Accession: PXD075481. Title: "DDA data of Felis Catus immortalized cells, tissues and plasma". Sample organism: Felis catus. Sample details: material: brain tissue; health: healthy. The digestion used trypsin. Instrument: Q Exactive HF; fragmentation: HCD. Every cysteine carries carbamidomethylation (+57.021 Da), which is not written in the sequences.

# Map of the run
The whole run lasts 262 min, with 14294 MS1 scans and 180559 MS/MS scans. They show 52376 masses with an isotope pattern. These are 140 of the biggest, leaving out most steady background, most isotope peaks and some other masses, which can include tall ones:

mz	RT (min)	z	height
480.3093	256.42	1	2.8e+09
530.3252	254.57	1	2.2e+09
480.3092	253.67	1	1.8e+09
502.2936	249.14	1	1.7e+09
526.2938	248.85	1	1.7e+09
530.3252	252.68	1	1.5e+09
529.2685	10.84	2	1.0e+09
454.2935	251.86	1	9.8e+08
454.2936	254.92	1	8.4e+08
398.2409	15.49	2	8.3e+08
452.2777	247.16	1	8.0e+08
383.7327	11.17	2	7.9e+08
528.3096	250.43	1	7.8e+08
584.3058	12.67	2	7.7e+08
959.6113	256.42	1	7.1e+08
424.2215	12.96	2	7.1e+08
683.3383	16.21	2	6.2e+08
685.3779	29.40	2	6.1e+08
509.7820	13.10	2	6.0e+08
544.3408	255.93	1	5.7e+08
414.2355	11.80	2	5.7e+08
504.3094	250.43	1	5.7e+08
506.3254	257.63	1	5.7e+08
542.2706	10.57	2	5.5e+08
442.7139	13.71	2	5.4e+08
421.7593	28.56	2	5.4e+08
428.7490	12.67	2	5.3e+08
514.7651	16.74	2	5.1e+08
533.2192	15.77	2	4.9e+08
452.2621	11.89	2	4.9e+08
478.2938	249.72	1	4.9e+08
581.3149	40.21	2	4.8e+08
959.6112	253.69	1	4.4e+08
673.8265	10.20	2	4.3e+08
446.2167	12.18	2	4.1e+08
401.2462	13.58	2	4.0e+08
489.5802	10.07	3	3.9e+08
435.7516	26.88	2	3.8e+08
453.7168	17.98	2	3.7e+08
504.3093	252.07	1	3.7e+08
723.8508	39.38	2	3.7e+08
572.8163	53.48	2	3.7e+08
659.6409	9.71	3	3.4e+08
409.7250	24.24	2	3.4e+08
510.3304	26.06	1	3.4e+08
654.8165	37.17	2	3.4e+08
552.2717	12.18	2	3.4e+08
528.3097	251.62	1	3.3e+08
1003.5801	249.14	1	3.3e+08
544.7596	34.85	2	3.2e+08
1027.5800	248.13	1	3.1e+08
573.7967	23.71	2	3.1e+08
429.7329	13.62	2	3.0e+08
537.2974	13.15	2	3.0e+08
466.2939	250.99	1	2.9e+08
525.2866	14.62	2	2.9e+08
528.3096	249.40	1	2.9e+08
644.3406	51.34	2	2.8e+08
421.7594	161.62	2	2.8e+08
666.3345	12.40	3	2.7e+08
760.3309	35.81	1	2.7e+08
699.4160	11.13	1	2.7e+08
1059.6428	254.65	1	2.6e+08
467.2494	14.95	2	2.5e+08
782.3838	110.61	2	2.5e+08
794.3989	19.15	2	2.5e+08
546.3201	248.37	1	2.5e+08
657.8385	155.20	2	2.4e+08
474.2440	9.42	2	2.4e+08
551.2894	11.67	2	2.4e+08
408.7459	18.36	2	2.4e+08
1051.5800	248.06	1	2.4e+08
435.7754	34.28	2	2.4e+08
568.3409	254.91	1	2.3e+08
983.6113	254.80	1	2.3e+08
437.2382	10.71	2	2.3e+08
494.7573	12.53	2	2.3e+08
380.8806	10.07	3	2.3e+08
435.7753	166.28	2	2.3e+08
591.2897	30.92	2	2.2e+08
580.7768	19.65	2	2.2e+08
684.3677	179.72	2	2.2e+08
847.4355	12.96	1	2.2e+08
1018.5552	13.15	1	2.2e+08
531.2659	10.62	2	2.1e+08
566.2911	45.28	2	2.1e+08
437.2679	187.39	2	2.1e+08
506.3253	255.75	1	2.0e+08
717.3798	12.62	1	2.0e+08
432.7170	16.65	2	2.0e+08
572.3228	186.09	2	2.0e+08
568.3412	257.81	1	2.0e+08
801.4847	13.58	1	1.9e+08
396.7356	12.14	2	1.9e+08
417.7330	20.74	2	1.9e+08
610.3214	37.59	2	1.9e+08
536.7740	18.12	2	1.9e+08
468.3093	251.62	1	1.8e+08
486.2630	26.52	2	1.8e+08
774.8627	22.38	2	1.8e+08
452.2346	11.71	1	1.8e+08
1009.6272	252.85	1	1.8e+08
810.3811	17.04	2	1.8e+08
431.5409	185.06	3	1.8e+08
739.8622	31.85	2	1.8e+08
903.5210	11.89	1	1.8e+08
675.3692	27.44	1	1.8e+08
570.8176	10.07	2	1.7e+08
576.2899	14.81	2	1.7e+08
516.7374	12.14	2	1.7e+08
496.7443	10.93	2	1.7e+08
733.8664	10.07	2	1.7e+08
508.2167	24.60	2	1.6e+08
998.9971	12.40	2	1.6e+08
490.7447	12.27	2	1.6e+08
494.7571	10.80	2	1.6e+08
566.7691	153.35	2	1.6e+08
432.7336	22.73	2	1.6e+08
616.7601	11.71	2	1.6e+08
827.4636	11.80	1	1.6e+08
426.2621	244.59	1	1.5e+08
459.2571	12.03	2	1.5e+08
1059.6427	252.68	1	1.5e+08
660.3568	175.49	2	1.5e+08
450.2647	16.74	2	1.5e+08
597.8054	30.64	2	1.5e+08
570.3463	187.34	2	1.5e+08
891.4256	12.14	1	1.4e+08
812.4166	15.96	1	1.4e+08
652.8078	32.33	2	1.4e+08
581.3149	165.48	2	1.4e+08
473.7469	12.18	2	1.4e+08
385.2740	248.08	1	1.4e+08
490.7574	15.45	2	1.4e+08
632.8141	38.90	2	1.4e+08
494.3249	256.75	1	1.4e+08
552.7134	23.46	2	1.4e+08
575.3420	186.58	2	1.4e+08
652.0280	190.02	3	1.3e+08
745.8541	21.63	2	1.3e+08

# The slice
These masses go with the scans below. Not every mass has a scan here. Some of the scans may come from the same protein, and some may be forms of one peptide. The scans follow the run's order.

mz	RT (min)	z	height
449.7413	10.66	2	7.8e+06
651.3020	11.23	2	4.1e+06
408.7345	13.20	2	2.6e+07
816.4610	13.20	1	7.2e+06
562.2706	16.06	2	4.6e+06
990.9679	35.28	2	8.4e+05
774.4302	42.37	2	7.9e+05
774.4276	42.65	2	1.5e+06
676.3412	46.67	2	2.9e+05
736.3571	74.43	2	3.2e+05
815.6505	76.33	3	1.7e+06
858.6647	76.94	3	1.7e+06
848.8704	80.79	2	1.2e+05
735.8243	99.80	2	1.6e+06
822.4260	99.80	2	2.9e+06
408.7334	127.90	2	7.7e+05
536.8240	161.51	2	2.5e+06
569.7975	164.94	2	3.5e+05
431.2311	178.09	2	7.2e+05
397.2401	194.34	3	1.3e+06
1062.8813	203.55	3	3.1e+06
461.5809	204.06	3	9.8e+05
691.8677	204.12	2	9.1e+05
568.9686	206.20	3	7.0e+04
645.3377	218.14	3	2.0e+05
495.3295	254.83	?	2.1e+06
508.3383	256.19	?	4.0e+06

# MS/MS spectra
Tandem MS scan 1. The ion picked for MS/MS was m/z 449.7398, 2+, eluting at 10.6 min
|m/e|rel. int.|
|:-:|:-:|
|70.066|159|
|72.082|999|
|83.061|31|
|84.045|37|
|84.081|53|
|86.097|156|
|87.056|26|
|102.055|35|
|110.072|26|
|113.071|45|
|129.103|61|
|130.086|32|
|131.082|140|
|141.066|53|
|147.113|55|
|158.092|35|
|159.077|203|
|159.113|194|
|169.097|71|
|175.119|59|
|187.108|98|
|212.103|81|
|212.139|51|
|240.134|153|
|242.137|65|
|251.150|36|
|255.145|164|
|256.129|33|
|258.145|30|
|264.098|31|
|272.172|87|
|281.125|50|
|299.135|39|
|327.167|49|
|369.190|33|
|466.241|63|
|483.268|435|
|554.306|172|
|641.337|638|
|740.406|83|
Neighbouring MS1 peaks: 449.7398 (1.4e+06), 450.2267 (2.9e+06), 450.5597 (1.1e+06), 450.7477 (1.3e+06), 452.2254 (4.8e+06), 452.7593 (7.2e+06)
Proposed peptide: ASVSAPNPR, probability 99%
Marked peaks:
imm P 70.066
imm V 72.082
imm N 87.056
a_2 131.082
b_2-H2O 141.066
y_1-NH3 158.092
b_2 159.077
internal SV-CO 159.113
internal AP 169.097
y_1 175.119
internal SV 187.108
internal PN 212.103
b_3-H2O 240.134
y_4++ 242.137
y_2-NH3 255.145
internal SAP 256.129
b_3 258.145
y_2 272.172
b_4-H2O 327.167
y_3-NH3 369.190
y_4-NH3 466.241
y_4 483.268
y_5 554.306
y_6 641.337
y_7 740.406

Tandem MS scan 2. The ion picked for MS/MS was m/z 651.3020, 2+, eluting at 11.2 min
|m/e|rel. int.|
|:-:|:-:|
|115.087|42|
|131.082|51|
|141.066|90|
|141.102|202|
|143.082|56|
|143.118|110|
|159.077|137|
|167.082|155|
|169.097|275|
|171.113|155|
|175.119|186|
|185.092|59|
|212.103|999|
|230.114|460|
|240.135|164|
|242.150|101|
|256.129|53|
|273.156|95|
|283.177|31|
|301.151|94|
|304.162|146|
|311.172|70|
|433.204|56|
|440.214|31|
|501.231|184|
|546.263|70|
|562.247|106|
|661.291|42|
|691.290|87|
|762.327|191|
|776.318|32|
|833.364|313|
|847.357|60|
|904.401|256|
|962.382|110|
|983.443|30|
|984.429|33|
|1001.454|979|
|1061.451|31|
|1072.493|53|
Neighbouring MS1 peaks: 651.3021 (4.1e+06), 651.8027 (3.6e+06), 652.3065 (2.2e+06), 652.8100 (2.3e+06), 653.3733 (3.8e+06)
Proposed peptide: ASAAPAAAEEEER, probability 99%
Marked peaks:
internal AA-CO 115.087
a_2 131.082
b_2-H2O 141.066
internal AP-CO 141.102
internal AA 143.082
b_2 159.077
internal AP 169.097
y_1 175.119
b_3-H2O 212.103
b_3 230.114
internal AAP 240.135
a_4 273.156
b_4 301.151
y_2 304.162
internal AAPA 311.172
y_3 433.204
internal PAAAE 440.214
y_9++ 501.231
y_4 562.247
y_5 691.290
y_6 762.327
y_7 833.364
y_8 904.401
y_9-H2O 983.443
y_9-NH3 984.429
y_9 1001.454
y_10 1072.493
Likely interfering peptide: VAAVDADDGENAR/2 at m/z 651.80, with b_2 171.113, b_3 242.150, y_5 546.263, y_6 661.291, y_7 776.318, y_8 847.357, y_9 962.382, y_10 1061.451

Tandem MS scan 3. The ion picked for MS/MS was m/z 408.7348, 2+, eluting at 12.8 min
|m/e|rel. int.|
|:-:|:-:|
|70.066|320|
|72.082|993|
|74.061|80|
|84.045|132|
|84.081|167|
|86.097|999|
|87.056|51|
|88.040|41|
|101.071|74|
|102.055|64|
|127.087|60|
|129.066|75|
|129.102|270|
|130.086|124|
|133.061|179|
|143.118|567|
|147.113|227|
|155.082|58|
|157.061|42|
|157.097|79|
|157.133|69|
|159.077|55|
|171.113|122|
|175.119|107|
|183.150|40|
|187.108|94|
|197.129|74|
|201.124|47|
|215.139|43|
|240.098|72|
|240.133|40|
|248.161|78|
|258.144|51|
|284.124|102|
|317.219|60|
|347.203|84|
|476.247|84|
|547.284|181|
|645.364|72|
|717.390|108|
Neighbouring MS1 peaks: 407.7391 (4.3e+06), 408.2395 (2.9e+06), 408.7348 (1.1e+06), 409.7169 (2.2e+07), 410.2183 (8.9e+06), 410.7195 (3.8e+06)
Proposed peptide: VGLAEATR, probability 99%
Marked peaks:
imm V 72.082
imm T 74.061
imm E-H2O 84.045
imm L/I 86.097
imm E 102.055
a_2 129.102
internal GL-CO 143.118
b_2 157.097
internal GL 171.113
y_1 175.119
y_3 347.203
y_4 476.247
y_5 547.284
y_7 717.390

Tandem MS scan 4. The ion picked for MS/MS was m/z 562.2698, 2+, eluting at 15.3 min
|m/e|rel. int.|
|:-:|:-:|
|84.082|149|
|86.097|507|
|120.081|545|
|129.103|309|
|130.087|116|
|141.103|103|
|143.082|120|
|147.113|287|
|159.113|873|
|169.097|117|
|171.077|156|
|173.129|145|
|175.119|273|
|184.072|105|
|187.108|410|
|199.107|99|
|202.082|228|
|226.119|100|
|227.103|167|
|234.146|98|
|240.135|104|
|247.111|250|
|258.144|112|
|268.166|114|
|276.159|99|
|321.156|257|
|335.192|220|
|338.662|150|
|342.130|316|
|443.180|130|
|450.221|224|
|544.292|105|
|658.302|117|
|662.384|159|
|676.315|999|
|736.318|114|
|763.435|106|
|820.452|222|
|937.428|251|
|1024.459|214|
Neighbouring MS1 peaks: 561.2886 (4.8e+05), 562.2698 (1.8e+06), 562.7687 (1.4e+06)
Proposed peptide: VSGGFPEDTSK, probability 99%
Marked peaks:
imm K-NH3 84.082
imm F 120.081
y_1-H2O 129.103
y_1-NH3 130.087
y_1 147.113
a_2 159.113
b_2-H2O 169.097
internal SGG-H2O 184.072
b_2 187.108
internal PE-CO 199.107
internal SGG 202.082
b_3-H2O 226.119
internal PE 227.103
y_2 234.146
y_3 335.192
y_6++ 338.662
internal PED 342.130
internal PEDT 443.180
y_4 450.221
y_6-H2O 658.302
y_6 676.315
y_9 937.428
y_10 1024.459

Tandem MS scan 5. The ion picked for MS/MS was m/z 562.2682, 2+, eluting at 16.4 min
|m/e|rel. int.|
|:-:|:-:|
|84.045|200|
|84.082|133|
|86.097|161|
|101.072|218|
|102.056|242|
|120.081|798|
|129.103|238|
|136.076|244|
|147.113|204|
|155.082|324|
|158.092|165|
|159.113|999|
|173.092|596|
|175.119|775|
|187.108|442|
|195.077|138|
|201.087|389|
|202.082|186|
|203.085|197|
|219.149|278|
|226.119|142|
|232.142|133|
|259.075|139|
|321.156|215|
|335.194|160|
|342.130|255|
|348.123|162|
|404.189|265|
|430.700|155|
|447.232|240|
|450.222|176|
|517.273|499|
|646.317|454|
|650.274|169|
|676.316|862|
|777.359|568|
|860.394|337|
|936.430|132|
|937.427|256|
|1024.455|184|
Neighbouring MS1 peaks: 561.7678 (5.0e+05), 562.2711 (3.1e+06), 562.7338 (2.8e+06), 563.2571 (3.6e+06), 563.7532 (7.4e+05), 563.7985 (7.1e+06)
The same precursor as scan 4. Recurring here: scan 4's b_2, y_1, y_3, y_4, y_6, y_9 and y_10.
Proposed peptide: VSGGFPEDTSK, probability 99%
Marked peaks:
imm E-H2O 84.045
imm K-NH3 84.082
imm E 102.056
imm F 120.081
y_1-H2O 129.103
y_1 147.113
a_2 159.113
b_2 187.108
internal SGG 202.082
b_3-H2O 226.119
y_3 335.194
internal PED 342.130
y_4 450.222
y_6 676.316
y_9 937.427
y_10 1024.455

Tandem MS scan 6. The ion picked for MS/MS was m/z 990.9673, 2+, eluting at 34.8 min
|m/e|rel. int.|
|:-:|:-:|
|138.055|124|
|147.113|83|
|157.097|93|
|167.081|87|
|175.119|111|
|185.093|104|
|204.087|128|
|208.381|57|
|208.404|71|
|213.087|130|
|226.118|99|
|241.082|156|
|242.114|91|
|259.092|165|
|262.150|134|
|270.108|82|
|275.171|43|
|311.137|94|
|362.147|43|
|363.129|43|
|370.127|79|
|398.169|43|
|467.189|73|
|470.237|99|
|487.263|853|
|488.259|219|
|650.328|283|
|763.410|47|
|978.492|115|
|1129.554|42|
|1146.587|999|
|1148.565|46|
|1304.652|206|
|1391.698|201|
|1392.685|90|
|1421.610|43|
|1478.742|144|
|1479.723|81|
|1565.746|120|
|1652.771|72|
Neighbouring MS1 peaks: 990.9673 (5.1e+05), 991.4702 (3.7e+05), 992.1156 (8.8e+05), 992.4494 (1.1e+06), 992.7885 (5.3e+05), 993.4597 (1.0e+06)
Proposed peptide: SGPSSSSSGTPASQLYPQSR, probability 99%
Marked peaks:
internal PS-CO 157.097
internal PS-H2O 167.081
y_1 175.119
internal PS 185.093
internal PQ 226.118
b_3 242.114
y_2 262.150
b_4-H2O 311.137
b_5-H2O 398.169
y_4-NH3 470.237
y_4 487.263
y_5 650.328
y_6 763.410
y_8 978.492
y_10-NH3 1129.554
y_10 1146.587
y_12 1304.652
y_13 1391.698
y_14 1478.742
y_15 1565.746
y_16 1652.771

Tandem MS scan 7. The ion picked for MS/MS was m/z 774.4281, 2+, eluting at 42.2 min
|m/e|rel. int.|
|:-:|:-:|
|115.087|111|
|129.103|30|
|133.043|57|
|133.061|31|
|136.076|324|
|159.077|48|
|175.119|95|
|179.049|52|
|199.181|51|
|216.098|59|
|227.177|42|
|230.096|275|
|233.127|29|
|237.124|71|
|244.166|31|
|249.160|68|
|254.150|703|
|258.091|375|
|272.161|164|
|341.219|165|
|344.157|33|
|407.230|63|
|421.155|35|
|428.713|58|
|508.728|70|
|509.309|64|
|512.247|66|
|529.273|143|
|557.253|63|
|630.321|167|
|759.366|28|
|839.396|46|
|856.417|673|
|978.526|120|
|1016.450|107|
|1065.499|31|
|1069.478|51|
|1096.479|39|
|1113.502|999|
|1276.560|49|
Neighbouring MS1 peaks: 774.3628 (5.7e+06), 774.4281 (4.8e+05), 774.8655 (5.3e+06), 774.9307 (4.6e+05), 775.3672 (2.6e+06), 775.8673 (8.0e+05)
Proposed peptide: LLSQQPGSEVPAPPK, probability 90%
Marked peaks:
y_1-H2O 129.103
a_2 199.181
b_2 227.177
y_2 244.166
y_3 341.219
y_5 509.309
y_10 978.526
Likely interfering peptide: ASLYPCPETPQER/2 at m/z 774.36, with b_2 159.077, y_1 175.119, b_3 272.161, y_4 529.273, y_5 630.321, y_6 759.366, y_7 856.417, y_8 1016.450, y_9 1113.502, y_10 1276.560

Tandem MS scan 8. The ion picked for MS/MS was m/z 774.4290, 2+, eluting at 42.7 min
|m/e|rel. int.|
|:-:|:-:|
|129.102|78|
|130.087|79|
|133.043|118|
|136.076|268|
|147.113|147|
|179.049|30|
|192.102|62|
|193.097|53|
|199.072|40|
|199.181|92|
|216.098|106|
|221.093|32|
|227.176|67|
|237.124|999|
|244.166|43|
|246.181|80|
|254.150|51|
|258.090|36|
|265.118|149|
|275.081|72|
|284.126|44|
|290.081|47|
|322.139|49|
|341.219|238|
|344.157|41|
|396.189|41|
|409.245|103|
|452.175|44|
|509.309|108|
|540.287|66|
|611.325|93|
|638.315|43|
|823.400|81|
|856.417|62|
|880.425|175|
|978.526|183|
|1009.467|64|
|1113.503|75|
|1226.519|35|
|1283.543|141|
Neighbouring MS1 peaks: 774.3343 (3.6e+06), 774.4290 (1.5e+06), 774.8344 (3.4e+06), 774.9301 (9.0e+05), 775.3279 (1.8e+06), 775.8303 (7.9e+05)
The same precursor as scan 7 and at about the same time. Shared peaks include that scan's b_2, y_2, y_3, y_5 and y_10.
Proposed peptide: LLSQQPGSEVPAPPK, probability 90%
Marked peaks:
y_1-H2O 129.102
y_1-NH3 130.087
y_1 147.113
a_2 199.181
b_2 227.176
y_2 244.166
y_3 341.219
internal SQQ 344.157
y_5 509.309
y_10 978.526
Likely interfering peptide: TYGGCEGPDAMYVK/2 at m/z 774.33, with y_2 246.181, b_2 265.118, b_3 322.139, y_3 409.245, y_4 540.287, y_5 611.325, y_7 823.400, y_8 880.425, y_9 1009.467, y_11 1226.519, y_12 1283.543

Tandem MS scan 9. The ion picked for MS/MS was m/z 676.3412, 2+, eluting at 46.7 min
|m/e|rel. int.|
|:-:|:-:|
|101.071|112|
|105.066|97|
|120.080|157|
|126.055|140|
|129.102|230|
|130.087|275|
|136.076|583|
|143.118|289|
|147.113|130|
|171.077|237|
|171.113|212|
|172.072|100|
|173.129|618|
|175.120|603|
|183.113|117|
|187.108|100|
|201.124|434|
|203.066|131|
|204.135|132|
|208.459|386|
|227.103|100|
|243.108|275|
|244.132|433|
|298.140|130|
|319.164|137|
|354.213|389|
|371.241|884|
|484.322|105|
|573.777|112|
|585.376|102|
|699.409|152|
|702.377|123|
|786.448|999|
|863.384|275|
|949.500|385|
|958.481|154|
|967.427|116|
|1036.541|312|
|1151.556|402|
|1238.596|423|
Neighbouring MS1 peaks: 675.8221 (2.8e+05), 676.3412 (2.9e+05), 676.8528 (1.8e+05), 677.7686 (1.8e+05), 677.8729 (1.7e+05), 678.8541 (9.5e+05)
Proposed peptide: LSDSYSNTLPVR, probability 99%
Marked peaks:
imm Y 136.076
a_2 173.129
y_1 175.120
b_2-H2O 183.113
b_2 201.124
internal SD 203.066
b_3-H2O 298.140
y_3-NH3 354.213
y_3 371.241
y_4 484.322
y_5 585.376
y_6 699.409
y_7 786.448
y_8 949.500
y_9 1036.541
y_10 1151.556
y_11 1238.596

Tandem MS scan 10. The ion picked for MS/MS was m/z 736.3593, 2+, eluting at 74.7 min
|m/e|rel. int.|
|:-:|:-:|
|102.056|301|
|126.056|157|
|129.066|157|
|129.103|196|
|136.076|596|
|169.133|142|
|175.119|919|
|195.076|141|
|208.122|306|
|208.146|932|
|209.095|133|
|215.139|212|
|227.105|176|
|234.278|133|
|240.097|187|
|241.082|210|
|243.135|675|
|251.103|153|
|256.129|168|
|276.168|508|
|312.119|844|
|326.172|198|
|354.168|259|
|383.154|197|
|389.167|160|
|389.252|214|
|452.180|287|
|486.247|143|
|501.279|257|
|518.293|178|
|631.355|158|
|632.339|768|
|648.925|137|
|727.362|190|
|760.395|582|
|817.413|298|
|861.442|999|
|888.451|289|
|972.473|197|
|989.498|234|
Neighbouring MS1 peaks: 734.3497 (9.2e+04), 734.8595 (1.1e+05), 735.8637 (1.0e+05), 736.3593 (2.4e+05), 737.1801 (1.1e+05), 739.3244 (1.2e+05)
Proposed peptide: [Gln->pyro-Glu]-QELEQTQNELTR, probability 99%
Marked peaks:
imm E 102.056
y_1 175.119
internal LT 215.139
b_2 241.082
internal EL 243.135
y_2 276.168
a_3 326.172
b_3 354.168
y_3 389.252
y_8-H2O++ 486.247
y_4 518.293
y_5 632.339
y_6 760.395
y_7 861.442
y_8-NH3 972.473
y_8 989.498

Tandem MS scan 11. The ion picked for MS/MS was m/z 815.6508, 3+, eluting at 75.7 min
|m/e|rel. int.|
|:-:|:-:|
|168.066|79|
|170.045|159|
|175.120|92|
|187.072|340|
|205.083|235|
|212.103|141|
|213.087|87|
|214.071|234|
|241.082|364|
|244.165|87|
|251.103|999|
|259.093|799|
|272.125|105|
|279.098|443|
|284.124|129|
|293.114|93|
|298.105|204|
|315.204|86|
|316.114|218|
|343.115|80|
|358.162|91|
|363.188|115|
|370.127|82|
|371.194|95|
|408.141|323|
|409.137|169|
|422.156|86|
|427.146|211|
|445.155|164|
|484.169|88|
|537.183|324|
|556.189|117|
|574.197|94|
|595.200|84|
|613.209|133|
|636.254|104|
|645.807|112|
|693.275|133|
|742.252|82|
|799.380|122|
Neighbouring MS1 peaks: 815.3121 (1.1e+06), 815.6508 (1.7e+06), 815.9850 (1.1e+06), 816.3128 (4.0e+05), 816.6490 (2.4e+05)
Proposed peptide: EEEEGEEGEEEGDDKDDYWR, probability 60% or something else, probability 40%
Marked peaks:
y_1 175.120
b_2-H2O 241.082
b_2 259.093
internal EEG-H2O 298.105
internal EEG 316.114
b_3-H2O 370.127
internal EEEG 445.155
b_5-H2O 556.189
b_5 574.197

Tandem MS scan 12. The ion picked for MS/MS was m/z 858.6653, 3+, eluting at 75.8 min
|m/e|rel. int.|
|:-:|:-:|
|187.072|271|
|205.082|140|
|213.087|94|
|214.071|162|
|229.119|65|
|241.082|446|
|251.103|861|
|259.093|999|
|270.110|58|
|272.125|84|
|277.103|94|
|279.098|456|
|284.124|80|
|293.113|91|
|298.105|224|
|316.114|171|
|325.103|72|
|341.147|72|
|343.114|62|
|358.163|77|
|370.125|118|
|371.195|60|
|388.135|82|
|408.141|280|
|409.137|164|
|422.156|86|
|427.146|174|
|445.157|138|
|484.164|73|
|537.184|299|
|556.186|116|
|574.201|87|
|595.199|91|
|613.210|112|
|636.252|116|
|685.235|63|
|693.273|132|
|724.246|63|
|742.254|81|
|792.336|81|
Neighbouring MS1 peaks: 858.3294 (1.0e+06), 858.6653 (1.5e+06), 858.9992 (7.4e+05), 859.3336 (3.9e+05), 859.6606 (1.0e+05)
Proposed peptide: not identified

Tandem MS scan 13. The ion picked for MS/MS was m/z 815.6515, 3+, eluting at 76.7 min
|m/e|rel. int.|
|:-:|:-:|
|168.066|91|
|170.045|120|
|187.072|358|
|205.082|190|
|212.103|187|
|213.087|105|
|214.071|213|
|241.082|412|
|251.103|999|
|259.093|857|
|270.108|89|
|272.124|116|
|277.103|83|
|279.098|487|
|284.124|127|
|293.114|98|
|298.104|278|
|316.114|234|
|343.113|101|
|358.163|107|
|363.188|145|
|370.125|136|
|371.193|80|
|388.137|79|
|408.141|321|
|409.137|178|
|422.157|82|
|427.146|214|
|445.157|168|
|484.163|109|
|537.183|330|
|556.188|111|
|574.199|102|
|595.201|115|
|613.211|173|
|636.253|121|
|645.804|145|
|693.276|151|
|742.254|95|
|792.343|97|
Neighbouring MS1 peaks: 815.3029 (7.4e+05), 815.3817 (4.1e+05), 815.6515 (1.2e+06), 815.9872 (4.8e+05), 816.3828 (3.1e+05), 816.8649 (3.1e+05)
Proposed peptide: EEEEGEEGEEEGDDKDDYWR, probability 50% or something else, probability 50%
Marked peaks:
b_2-H2O 241.082
b_2 259.093
internal EEG-H2O 298.104
internal EEG 316.114
b_3-H2O 370.125
b_3 388.137
internal EEEG 445.157
b_5-H2O 556.188
b_5 574.199

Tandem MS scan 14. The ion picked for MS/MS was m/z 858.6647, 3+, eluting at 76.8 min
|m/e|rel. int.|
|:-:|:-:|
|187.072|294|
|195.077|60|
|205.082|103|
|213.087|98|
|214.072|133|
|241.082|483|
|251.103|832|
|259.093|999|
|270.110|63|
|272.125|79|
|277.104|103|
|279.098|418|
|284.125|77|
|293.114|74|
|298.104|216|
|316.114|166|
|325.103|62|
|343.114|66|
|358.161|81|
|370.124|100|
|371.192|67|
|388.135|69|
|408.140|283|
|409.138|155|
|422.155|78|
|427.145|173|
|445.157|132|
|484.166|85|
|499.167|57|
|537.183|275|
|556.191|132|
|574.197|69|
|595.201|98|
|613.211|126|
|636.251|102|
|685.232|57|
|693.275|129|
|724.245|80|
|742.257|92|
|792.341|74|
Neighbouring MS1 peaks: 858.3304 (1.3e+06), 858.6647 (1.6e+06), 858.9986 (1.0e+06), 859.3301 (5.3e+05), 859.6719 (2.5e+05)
Proposed peptide: EEEEEGEEGEEEGDDKDDYWR, probability 45% or something else, probability 55%
Marked peaks:
b_2-H2O 241.082
b_2 259.093
internal EEG-H2O 298.104
internal EEG 316.114
b_3-H2O 370.124
b_3 388.135
internal EEEG 445.157
b_4-H2O 499.167
b_6-H2O 685.232

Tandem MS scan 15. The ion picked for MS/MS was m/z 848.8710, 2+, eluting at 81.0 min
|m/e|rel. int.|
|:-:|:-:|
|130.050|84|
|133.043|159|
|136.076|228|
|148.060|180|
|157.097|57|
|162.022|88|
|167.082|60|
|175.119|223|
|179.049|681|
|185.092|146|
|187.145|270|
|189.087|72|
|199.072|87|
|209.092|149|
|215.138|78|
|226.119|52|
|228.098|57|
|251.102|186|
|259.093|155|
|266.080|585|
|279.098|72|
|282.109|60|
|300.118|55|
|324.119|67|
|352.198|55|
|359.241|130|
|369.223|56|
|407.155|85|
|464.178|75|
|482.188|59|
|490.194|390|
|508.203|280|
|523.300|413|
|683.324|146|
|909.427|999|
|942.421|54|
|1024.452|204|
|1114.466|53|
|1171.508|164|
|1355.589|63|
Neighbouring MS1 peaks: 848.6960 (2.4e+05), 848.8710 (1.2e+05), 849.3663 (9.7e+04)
Proposed peptide: [Gln->pyro-Glu]-QPDTTFDPECPGPPR, probability 99%
Marked peaks:
imm C(cam) 133.043
y_1 175.119
b_2 209.092
b_3 324.119
y_3-NH3 352.198
y_3 369.223
b_4-H2O 407.155
b_5-H2O 508.203
y_5 523.300
y_6 683.324
y_8 909.427
y_9 1024.452
y_10 1171.508
y_12-H2O 1355.589

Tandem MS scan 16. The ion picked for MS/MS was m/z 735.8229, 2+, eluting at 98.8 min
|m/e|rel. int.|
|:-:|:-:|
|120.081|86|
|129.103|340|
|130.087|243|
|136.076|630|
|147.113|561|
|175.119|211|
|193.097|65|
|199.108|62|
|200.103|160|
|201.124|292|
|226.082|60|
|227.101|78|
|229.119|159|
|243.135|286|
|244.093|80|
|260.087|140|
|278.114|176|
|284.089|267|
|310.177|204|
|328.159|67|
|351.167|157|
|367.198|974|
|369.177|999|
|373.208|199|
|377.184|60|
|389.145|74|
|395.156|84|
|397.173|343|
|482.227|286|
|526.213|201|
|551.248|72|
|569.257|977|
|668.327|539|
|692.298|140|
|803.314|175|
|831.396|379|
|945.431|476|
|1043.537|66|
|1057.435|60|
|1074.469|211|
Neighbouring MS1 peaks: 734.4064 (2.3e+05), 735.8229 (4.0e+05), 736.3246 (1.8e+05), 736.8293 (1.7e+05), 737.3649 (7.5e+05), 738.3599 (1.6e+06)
Proposed peptide: [Gln->pyro-Glu]-QGDLENYVSDGYK, probability 99%
Marked peaks:
y_1-H2O 129.103
y_1-NH3 130.087
imm Y 136.076
y_1 147.113
internal DL-CO 201.124
internal EN-H2O 226.082
internal DL 229.119
internal LE 243.135
internal EN 244.093
internal SDG 260.087
internal NY 278.114
b_3 284.089
y_2 310.177
y_3 367.198
a_4 369.177
internal NYV 377.184
b_4 397.173
y_4 482.227
b_5 526.213
y_5-H2O 551.248
y_5 569.257
y_6 668.327
b_7 803.314
y_7 831.396
y_8 945.431
y_9-NH3 1057.435
y_9 1074.469

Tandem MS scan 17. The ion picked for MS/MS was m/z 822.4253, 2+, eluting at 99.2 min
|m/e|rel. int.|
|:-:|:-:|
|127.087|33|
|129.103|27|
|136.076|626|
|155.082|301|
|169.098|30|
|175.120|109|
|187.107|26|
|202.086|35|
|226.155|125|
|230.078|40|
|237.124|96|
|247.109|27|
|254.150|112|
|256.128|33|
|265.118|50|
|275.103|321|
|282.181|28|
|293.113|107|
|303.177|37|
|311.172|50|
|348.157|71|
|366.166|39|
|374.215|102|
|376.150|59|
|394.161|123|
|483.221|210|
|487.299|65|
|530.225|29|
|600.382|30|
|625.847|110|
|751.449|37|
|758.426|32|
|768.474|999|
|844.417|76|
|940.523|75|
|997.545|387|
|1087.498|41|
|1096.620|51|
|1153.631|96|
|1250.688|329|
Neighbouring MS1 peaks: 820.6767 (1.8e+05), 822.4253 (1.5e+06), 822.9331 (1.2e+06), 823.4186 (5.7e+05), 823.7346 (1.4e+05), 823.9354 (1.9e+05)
Proposed peptide: [Acetyl]-SYTPGVGGDPALLAQR, probability 99%
Marked peaks:
internal PG-CO 127.087
imm Y 136.076
internal PG 155.082
internal PA 169.098
y_1 175.120
internal GGD 230.078
internal PGV 254.150
internal TPG 256.128
a_2 265.118
b_2-H2O 275.103
internal PAL 282.181
b_2 293.113
y_2 303.177
internal PGVG 311.172
a_3 366.166
y_3 374.215
b_3-H2O 376.150
b_3 394.161
internal PGVGGD 483.221
y_4 487.299
b_5-H2O 530.225
y_5 600.382
y_13++ 625.847
y_7-NH3 751.449
y_7 768.474
y_9 940.523
y_10 997.545
y_11 1096.620
y_12 1153.631
y_13 1250.688

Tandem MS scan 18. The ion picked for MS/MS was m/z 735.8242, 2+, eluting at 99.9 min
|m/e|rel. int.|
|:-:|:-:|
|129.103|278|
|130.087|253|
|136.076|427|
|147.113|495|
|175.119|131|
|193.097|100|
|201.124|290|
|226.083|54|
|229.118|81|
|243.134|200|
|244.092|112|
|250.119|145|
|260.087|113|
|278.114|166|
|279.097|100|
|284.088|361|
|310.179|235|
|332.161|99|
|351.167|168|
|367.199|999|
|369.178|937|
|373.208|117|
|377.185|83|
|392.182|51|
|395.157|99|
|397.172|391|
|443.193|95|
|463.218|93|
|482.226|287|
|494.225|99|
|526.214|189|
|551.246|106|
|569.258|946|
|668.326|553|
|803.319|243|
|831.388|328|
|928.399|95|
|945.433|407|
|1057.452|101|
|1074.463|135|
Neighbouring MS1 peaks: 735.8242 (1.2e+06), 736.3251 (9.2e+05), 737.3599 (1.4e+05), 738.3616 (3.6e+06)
Same precursor as scan 16. The peaks in common include that scan's y_2, y_3, y_4, y_5, y_6, y_7, y_8 and y_9.
Proposed peptide: [Gln->pyro-Glu]-QGDLENYVSDGYK, probability 99%
Marked peaks:
y_1-H2O 129.103
y_1-NH3 130.087
imm Y 136.076
y_1 147.113
internal DL-CO 201.124
internal EN-H2O 226.083
internal DL 229.118
internal LE 243.134
internal EN 244.092
internal NY-CO 250.119
internal SDG 260.087
internal NY 278.114
b_3 284.088
y_2 310.179
y_3 367.199
a_4 369.178
internal NYV 377.185
b_4 397.172
y_4 482.226
b_5 526.214
y_5-H2O 551.246
y_5 569.258
y_6 668.326
b_7 803.319
y_7 831.388
y_8-NH3 928.399
y_8 945.433
y_9-NH3 1057.452
y_9 1074.463

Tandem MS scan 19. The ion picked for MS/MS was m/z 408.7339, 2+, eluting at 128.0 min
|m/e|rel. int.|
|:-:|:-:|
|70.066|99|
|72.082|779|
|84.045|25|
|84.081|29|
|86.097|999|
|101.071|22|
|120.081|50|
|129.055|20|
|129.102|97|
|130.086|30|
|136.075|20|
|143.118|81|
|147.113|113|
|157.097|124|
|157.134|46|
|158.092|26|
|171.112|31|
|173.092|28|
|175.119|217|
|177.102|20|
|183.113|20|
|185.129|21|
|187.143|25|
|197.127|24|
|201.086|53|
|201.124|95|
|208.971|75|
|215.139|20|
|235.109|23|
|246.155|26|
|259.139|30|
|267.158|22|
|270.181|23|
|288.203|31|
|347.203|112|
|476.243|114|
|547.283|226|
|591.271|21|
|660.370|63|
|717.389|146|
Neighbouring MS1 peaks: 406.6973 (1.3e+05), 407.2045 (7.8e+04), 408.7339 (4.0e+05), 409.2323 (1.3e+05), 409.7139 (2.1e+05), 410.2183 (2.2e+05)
Same precursor as scan 3, but 115 min later. The peaks in common include that scan's b_2, y_1, y_3, y_4, y_5 and y_7.
Proposed peptide: VGLAEATR, probability 99%
Marked peaks:
imm V 72.082
imm E-H2O 84.045
imm L/I 86.097
a_2 129.102
internal GL-CO 143.118
b_2 157.097
internal LA-CO 157.134
y_1-NH3 158.092
internal GL 171.112
internal AT 173.092
y_1 175.119
internal LA 185.129
internal AE 201.086
y_2-NH3 259.139
b_3 270.181
y_3 347.203
y_4 476.243
y_5 547.283
y_6 660.370
y_7 717.389

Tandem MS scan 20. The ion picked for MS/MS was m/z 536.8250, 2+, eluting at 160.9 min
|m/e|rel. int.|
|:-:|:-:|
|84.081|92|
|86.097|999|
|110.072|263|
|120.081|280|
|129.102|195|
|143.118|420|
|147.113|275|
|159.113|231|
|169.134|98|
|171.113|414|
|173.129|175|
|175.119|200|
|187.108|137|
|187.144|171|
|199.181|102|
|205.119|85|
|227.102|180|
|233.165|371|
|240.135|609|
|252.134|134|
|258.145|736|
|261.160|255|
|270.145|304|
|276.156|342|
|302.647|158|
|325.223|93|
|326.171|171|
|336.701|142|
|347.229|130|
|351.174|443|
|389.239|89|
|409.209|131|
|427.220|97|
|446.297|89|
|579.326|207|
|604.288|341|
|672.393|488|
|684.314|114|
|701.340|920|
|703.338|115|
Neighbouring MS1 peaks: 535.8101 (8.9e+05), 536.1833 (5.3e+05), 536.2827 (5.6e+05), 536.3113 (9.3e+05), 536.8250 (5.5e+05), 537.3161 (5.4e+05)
Proposed peptide: VSTLPEVTVK, probability 90%
Marked peaks:
imm K-NH3 84.081
imm L/I 86.097
y_1-H2O 129.102
y_1 147.113
a_2 159.113
b_2 187.108
b_3-H2O 270.145
internal PEV 326.171
y_6++ 336.701
y_3 347.229
internal PEVT 427.220
y_4 446.297
y_6 672.393

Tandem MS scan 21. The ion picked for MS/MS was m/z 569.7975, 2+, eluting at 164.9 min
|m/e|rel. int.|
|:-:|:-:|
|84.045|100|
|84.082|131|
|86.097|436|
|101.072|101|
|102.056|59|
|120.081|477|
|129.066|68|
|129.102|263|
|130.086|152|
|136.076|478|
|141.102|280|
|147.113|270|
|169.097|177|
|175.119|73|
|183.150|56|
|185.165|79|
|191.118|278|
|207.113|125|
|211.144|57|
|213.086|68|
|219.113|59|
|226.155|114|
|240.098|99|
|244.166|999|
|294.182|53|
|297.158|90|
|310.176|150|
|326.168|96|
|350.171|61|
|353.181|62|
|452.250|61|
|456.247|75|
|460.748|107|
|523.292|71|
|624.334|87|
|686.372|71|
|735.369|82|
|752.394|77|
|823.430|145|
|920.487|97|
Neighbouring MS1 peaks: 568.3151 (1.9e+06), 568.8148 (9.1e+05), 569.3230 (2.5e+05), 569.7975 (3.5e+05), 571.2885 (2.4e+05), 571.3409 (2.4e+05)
Proposed peptide: AFPAQTAGTFK, probability 99%
Marked peaks:
imm Q-NH3 84.045
imm K-NH3 84.082
imm Q 101.072
imm F 120.081
y_1-H2O 129.102
y_1-NH3 130.086
y_1 147.113
a_2 191.118
b_2 219.113
y_2 294.182
internal PAQ 297.158
y_4 452.250
y_9++ 460.748
y_5 523.292
y_6 624.334
y_7-NH3 735.369
y_7 752.394
y_8 823.430
y_9 920.487

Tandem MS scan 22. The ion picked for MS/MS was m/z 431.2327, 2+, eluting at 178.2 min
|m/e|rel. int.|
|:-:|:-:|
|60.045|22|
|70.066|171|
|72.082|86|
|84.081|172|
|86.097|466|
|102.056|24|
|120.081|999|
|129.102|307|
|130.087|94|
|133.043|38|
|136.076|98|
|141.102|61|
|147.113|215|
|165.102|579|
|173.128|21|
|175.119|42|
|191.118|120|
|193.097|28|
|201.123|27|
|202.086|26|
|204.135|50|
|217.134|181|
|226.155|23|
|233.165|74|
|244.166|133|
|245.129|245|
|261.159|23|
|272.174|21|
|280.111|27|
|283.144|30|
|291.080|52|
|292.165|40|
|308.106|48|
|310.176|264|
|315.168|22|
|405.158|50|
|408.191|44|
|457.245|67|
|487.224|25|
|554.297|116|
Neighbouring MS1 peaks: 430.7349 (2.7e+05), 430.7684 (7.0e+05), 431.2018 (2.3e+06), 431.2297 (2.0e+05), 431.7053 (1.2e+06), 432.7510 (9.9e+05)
Proposed peptide: SRGDALDK, probability 40% or something else, probability 60%
Marked peaks:
a_1 60.045
imm K-NH3 84.081
imm L/I 86.097
y_1-H2O 129.102
y_1-NH3 130.087
y_1 147.113
b_5 487.224

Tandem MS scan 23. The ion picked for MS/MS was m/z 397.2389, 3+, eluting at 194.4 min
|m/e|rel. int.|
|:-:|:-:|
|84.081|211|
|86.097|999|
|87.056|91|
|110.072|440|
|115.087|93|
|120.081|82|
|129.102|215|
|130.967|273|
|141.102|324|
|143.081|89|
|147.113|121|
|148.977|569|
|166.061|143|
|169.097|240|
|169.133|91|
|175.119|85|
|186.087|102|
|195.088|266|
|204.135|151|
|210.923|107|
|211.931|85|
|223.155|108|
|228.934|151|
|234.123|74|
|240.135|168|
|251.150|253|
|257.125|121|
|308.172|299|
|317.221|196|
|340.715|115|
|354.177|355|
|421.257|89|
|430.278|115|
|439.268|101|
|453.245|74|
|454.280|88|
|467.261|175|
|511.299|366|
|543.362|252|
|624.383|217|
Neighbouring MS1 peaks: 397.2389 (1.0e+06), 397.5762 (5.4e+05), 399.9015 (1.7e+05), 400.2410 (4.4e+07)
Proposed peptide: VPAANILGHLGK, probability 99%
Marked peaks:
imm K-NH3 84.081
imm L/I 86.097
imm N 87.056
imm H 110.072
y_1-H2O 129.102
y_1 147.113
a_2 169.133
y_2 204.135
internal PAA 240.135
internal AAN 257.125
internal LGH 308.172
y_3 317.221
internal PAAN 354.177
internal ILGH 421.257
b_5 453.245
y_4 454.280
internal PAANI 467.261
y_5 511.299
y_6 624.383

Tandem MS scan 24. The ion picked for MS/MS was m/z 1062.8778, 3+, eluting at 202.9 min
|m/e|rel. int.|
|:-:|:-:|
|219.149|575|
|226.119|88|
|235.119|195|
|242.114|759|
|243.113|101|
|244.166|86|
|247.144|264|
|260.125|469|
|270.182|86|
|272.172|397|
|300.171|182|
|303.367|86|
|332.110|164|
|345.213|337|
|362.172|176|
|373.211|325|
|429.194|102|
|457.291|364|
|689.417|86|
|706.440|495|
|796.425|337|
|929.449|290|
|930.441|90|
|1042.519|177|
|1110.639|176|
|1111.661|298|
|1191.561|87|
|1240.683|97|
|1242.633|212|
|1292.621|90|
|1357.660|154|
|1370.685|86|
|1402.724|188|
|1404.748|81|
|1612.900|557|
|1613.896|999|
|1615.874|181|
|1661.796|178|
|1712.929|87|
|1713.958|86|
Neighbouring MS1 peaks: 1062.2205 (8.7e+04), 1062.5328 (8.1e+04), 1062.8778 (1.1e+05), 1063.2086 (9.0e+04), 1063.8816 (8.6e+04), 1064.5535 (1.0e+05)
Proposed peptide: no confident match

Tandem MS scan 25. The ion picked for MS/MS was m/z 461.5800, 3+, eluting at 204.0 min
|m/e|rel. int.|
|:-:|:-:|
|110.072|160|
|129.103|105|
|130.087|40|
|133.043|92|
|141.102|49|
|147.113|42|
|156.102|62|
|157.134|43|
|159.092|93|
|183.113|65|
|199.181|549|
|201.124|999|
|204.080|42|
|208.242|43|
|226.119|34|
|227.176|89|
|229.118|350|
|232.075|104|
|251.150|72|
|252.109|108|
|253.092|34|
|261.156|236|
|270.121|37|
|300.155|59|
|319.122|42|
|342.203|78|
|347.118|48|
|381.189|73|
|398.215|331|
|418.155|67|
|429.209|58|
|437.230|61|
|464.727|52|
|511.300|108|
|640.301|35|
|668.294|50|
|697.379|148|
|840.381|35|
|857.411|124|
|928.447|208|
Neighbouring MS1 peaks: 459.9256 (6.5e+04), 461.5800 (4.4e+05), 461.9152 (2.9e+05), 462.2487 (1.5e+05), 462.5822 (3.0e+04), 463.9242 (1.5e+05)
Proposed peptide: LLDIACWLHNK, probability 99%
Marked peaks:
imm H 110.072
y_1-H2O 129.103
y_1-NH3 130.087
imm C(cam) 133.043
y_1 147.113
imm W 159.092
a_2 199.181
internal LD-CO 201.124
internal AC-CO 204.080
b_2 227.176
internal LD 229.118
internal AC 232.075
internal LH 251.150
internal HN 252.109
y_2 261.156
internal DIA 300.155
internal CW-CO 319.122
b_3 342.203
internal CW 347.118
y_3-NH3 381.189
y_3 398.215
internal ACW 418.155
y_6++ 429.209
internal WLH 437.230
y_7++ 464.727
y_4 511.300
y_5 697.379
y_6-NH3 840.381
y_6 857.411
y_7 928.447

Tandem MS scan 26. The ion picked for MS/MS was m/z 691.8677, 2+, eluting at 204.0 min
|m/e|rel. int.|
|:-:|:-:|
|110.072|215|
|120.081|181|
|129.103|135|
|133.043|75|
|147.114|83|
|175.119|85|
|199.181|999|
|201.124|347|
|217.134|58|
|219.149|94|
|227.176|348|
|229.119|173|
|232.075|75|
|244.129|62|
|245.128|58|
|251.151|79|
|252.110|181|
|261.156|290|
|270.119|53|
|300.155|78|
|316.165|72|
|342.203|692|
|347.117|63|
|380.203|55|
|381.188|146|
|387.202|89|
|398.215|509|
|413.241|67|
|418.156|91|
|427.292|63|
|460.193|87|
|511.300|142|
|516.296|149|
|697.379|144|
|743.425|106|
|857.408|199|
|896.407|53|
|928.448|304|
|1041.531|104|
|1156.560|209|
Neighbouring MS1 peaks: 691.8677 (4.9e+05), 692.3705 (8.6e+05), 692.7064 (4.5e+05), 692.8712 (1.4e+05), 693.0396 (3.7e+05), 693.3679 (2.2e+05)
The same neutral mass as scan 25, at another charge and at about the same time. Shared peaks include that scan's b_3, y_1, y_2, y_3, y_4, y_5, y_6 and y_7.
Proposed peptide: LLDIACWLHNK, probability 99%
Marked peaks:
imm H 110.072
y_1-H2O 129.103
imm C(cam) 133.043
y_1 147.114
a_2 199.181
internal LD-CO 201.124
b_2 227.176
internal LD 229.119
internal AC 232.075
y_2-NH3 244.129
internal LH 251.151
internal HN 252.110
y_2 261.156
internal DIA 300.155
b_3 342.203
internal CW 347.117
y_3-H2O 380.203
y_3-NH3 381.188
y_3 398.215
internal LDIA 413.241
internal ACW 418.156
y_4 511.300
y_5 697.379
y_6 857.408
y_7 928.448
y_8 1041.531
y_9 1156.560

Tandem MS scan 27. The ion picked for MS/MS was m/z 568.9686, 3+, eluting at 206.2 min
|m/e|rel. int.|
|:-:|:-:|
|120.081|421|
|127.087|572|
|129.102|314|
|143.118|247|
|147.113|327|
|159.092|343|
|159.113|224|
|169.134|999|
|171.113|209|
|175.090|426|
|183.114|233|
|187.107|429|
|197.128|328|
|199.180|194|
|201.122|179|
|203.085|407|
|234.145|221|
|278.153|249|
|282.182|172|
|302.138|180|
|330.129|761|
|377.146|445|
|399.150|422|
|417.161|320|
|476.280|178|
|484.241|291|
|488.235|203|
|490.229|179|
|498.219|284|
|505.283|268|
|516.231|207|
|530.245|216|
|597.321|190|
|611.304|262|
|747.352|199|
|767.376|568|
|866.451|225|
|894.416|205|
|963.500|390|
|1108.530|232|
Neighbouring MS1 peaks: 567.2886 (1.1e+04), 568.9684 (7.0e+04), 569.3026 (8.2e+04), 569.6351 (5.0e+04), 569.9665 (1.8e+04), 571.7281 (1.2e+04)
Proposed peptide: ISVDDVLPVFDNLMK, probability 99%
Marked peaks:
imm F 120.081
y_1-H2O 129.102
y_1 147.113
b_2-H2O 183.114
b_2 201.122
y_2 278.153
b_3-H2O 282.182
internal VDD 330.129
internal FDN 377.146
internal SVDD 417.161
internal FDNL 490.229
y_4 505.283
b_5 530.245
b_6-H2O 611.304
y_6 767.376
y_7 866.451
y_8 963.500

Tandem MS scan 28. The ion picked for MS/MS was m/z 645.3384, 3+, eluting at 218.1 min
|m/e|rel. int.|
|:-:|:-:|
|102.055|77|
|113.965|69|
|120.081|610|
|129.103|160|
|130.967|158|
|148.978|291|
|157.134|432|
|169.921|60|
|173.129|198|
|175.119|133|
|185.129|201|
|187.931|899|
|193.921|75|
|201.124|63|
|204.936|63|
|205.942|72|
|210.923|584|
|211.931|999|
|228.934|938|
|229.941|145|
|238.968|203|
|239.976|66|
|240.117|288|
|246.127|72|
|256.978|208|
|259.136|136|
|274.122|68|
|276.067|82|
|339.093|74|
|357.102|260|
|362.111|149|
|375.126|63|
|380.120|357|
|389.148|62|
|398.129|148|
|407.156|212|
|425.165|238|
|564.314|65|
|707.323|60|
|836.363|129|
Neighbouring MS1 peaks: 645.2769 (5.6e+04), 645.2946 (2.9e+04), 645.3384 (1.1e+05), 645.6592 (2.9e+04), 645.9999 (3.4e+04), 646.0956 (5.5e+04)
Proposed peptide: AIVDCIISIIEENTESK, probability 60% or something else, probability 40%
Marked peaks:
imm E 102.055
y_1-H2O 129.103
a_2 157.134
b_2 185.129
y_6 707.323
y_7 836.363

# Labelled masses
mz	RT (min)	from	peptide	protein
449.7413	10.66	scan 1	ASVSAPNPR	VARS1
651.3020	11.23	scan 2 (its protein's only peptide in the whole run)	ASAAPAAAEEEER	SLC7A5 (rests on one peptide)
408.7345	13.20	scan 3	VGLAEATR	Cathepsin D (A0ABI7W5T3)
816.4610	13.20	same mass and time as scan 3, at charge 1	VGLAEATR	Cathepsin D (A0ABI7W5T3)
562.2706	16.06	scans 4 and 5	VSGGFPEDTSK	STX7
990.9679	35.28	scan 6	SGPSSSSSGTPASQLYPQSR	KIF3B
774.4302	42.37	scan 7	LLSQQPGSEVPAPPK	VARS1
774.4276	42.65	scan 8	LLSQQPGSEVPAPPK	VARS1
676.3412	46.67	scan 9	LSDSYSNTLPVR	BAIAP2
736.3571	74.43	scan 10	[Gln->pyro-Glu]-QELEQTQNELTR	KIF3B
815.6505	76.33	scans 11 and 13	EEEEGEEGEEEGDDKDDYWR (uncertain)	KIF3B, if the peptide is right
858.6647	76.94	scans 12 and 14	EEEEEGEEGEEEGDDKDDYWR (only a guess)	KIF3B, if the peptide is right
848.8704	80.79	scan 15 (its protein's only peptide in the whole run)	[Gln->pyro-Glu]-QPDTTFDPECPGPPR	PLCD3 (rests on one peptide)
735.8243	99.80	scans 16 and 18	[Gln->pyro-Glu]-QGDLENYVSDGYK	BAIAP2
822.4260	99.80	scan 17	[Acetyl]-SYTPGVGGDPALLAQR	STX7
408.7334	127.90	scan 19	VGLAEATR	Cathepsin D (A0ABI7W5T3)
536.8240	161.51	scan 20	VSTLPEVTVK	Cathepsin D (A0ABI7W5T3)
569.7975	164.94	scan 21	AFPAQTAGTFK	BAIAP2
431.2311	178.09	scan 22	SRGDALDK (only a guess)	BAIAP2, if the peptide is right
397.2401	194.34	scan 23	VPAANILGHLGK	IVD
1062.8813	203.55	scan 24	not assigned	-
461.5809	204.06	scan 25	LLDIACWLHNK	Cathepsin D (A0ABI7W5T3)
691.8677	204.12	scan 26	LLDIACWLHNK	Cathepsin D (A0ABI7W5T3)
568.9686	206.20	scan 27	ISVDDVLPVFDNLMK	Cathepsin D (A0ABI7W5T3)
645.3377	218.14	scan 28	AIVDCIISIIEENTESK (uncertain)	COPG1, if the peptide is right
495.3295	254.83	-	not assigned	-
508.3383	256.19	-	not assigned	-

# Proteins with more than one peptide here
- Scans 1, 7 and 8: 2 peptides of Valine--tRNA ligase (VARS1, A0ABI7Y7N7). These scans cover residues 215-229 and 327-335 of its 1265 residues.
- Scans 3, 19, 20, 25, 26 and 27: 4 peptides of Cathepsin D (A0ABI7W5T3). These scans cover residues 113-123, 203-217, 329-338 and 401-408 of its 409 residues.
- Scans 4, 5 and 17: 2 peptides of Syntaxin-7 (STX7, A0ABI7XLM4). These scans cover residues 2-17 and 128-138 of its 261 residues.
- Scans 6 and 10: 2 peptides of Kinesin-like protein (KIF3B, A0ABI7ZLI6). These scans cover residues 567-578 and 723-742 of its 747 residues. Scans 11, 13 and 14 may belong here too.
- Scans 9, 16, 18 and 21: 3 peptides of BAR/IMD domain-containing adapter protein 2 (BAIAP2, A0ABI7ZSN9). These scans cover residues 172-184, 331-342 and 475-485 of its 552 residues. Scan 22 may belong here too.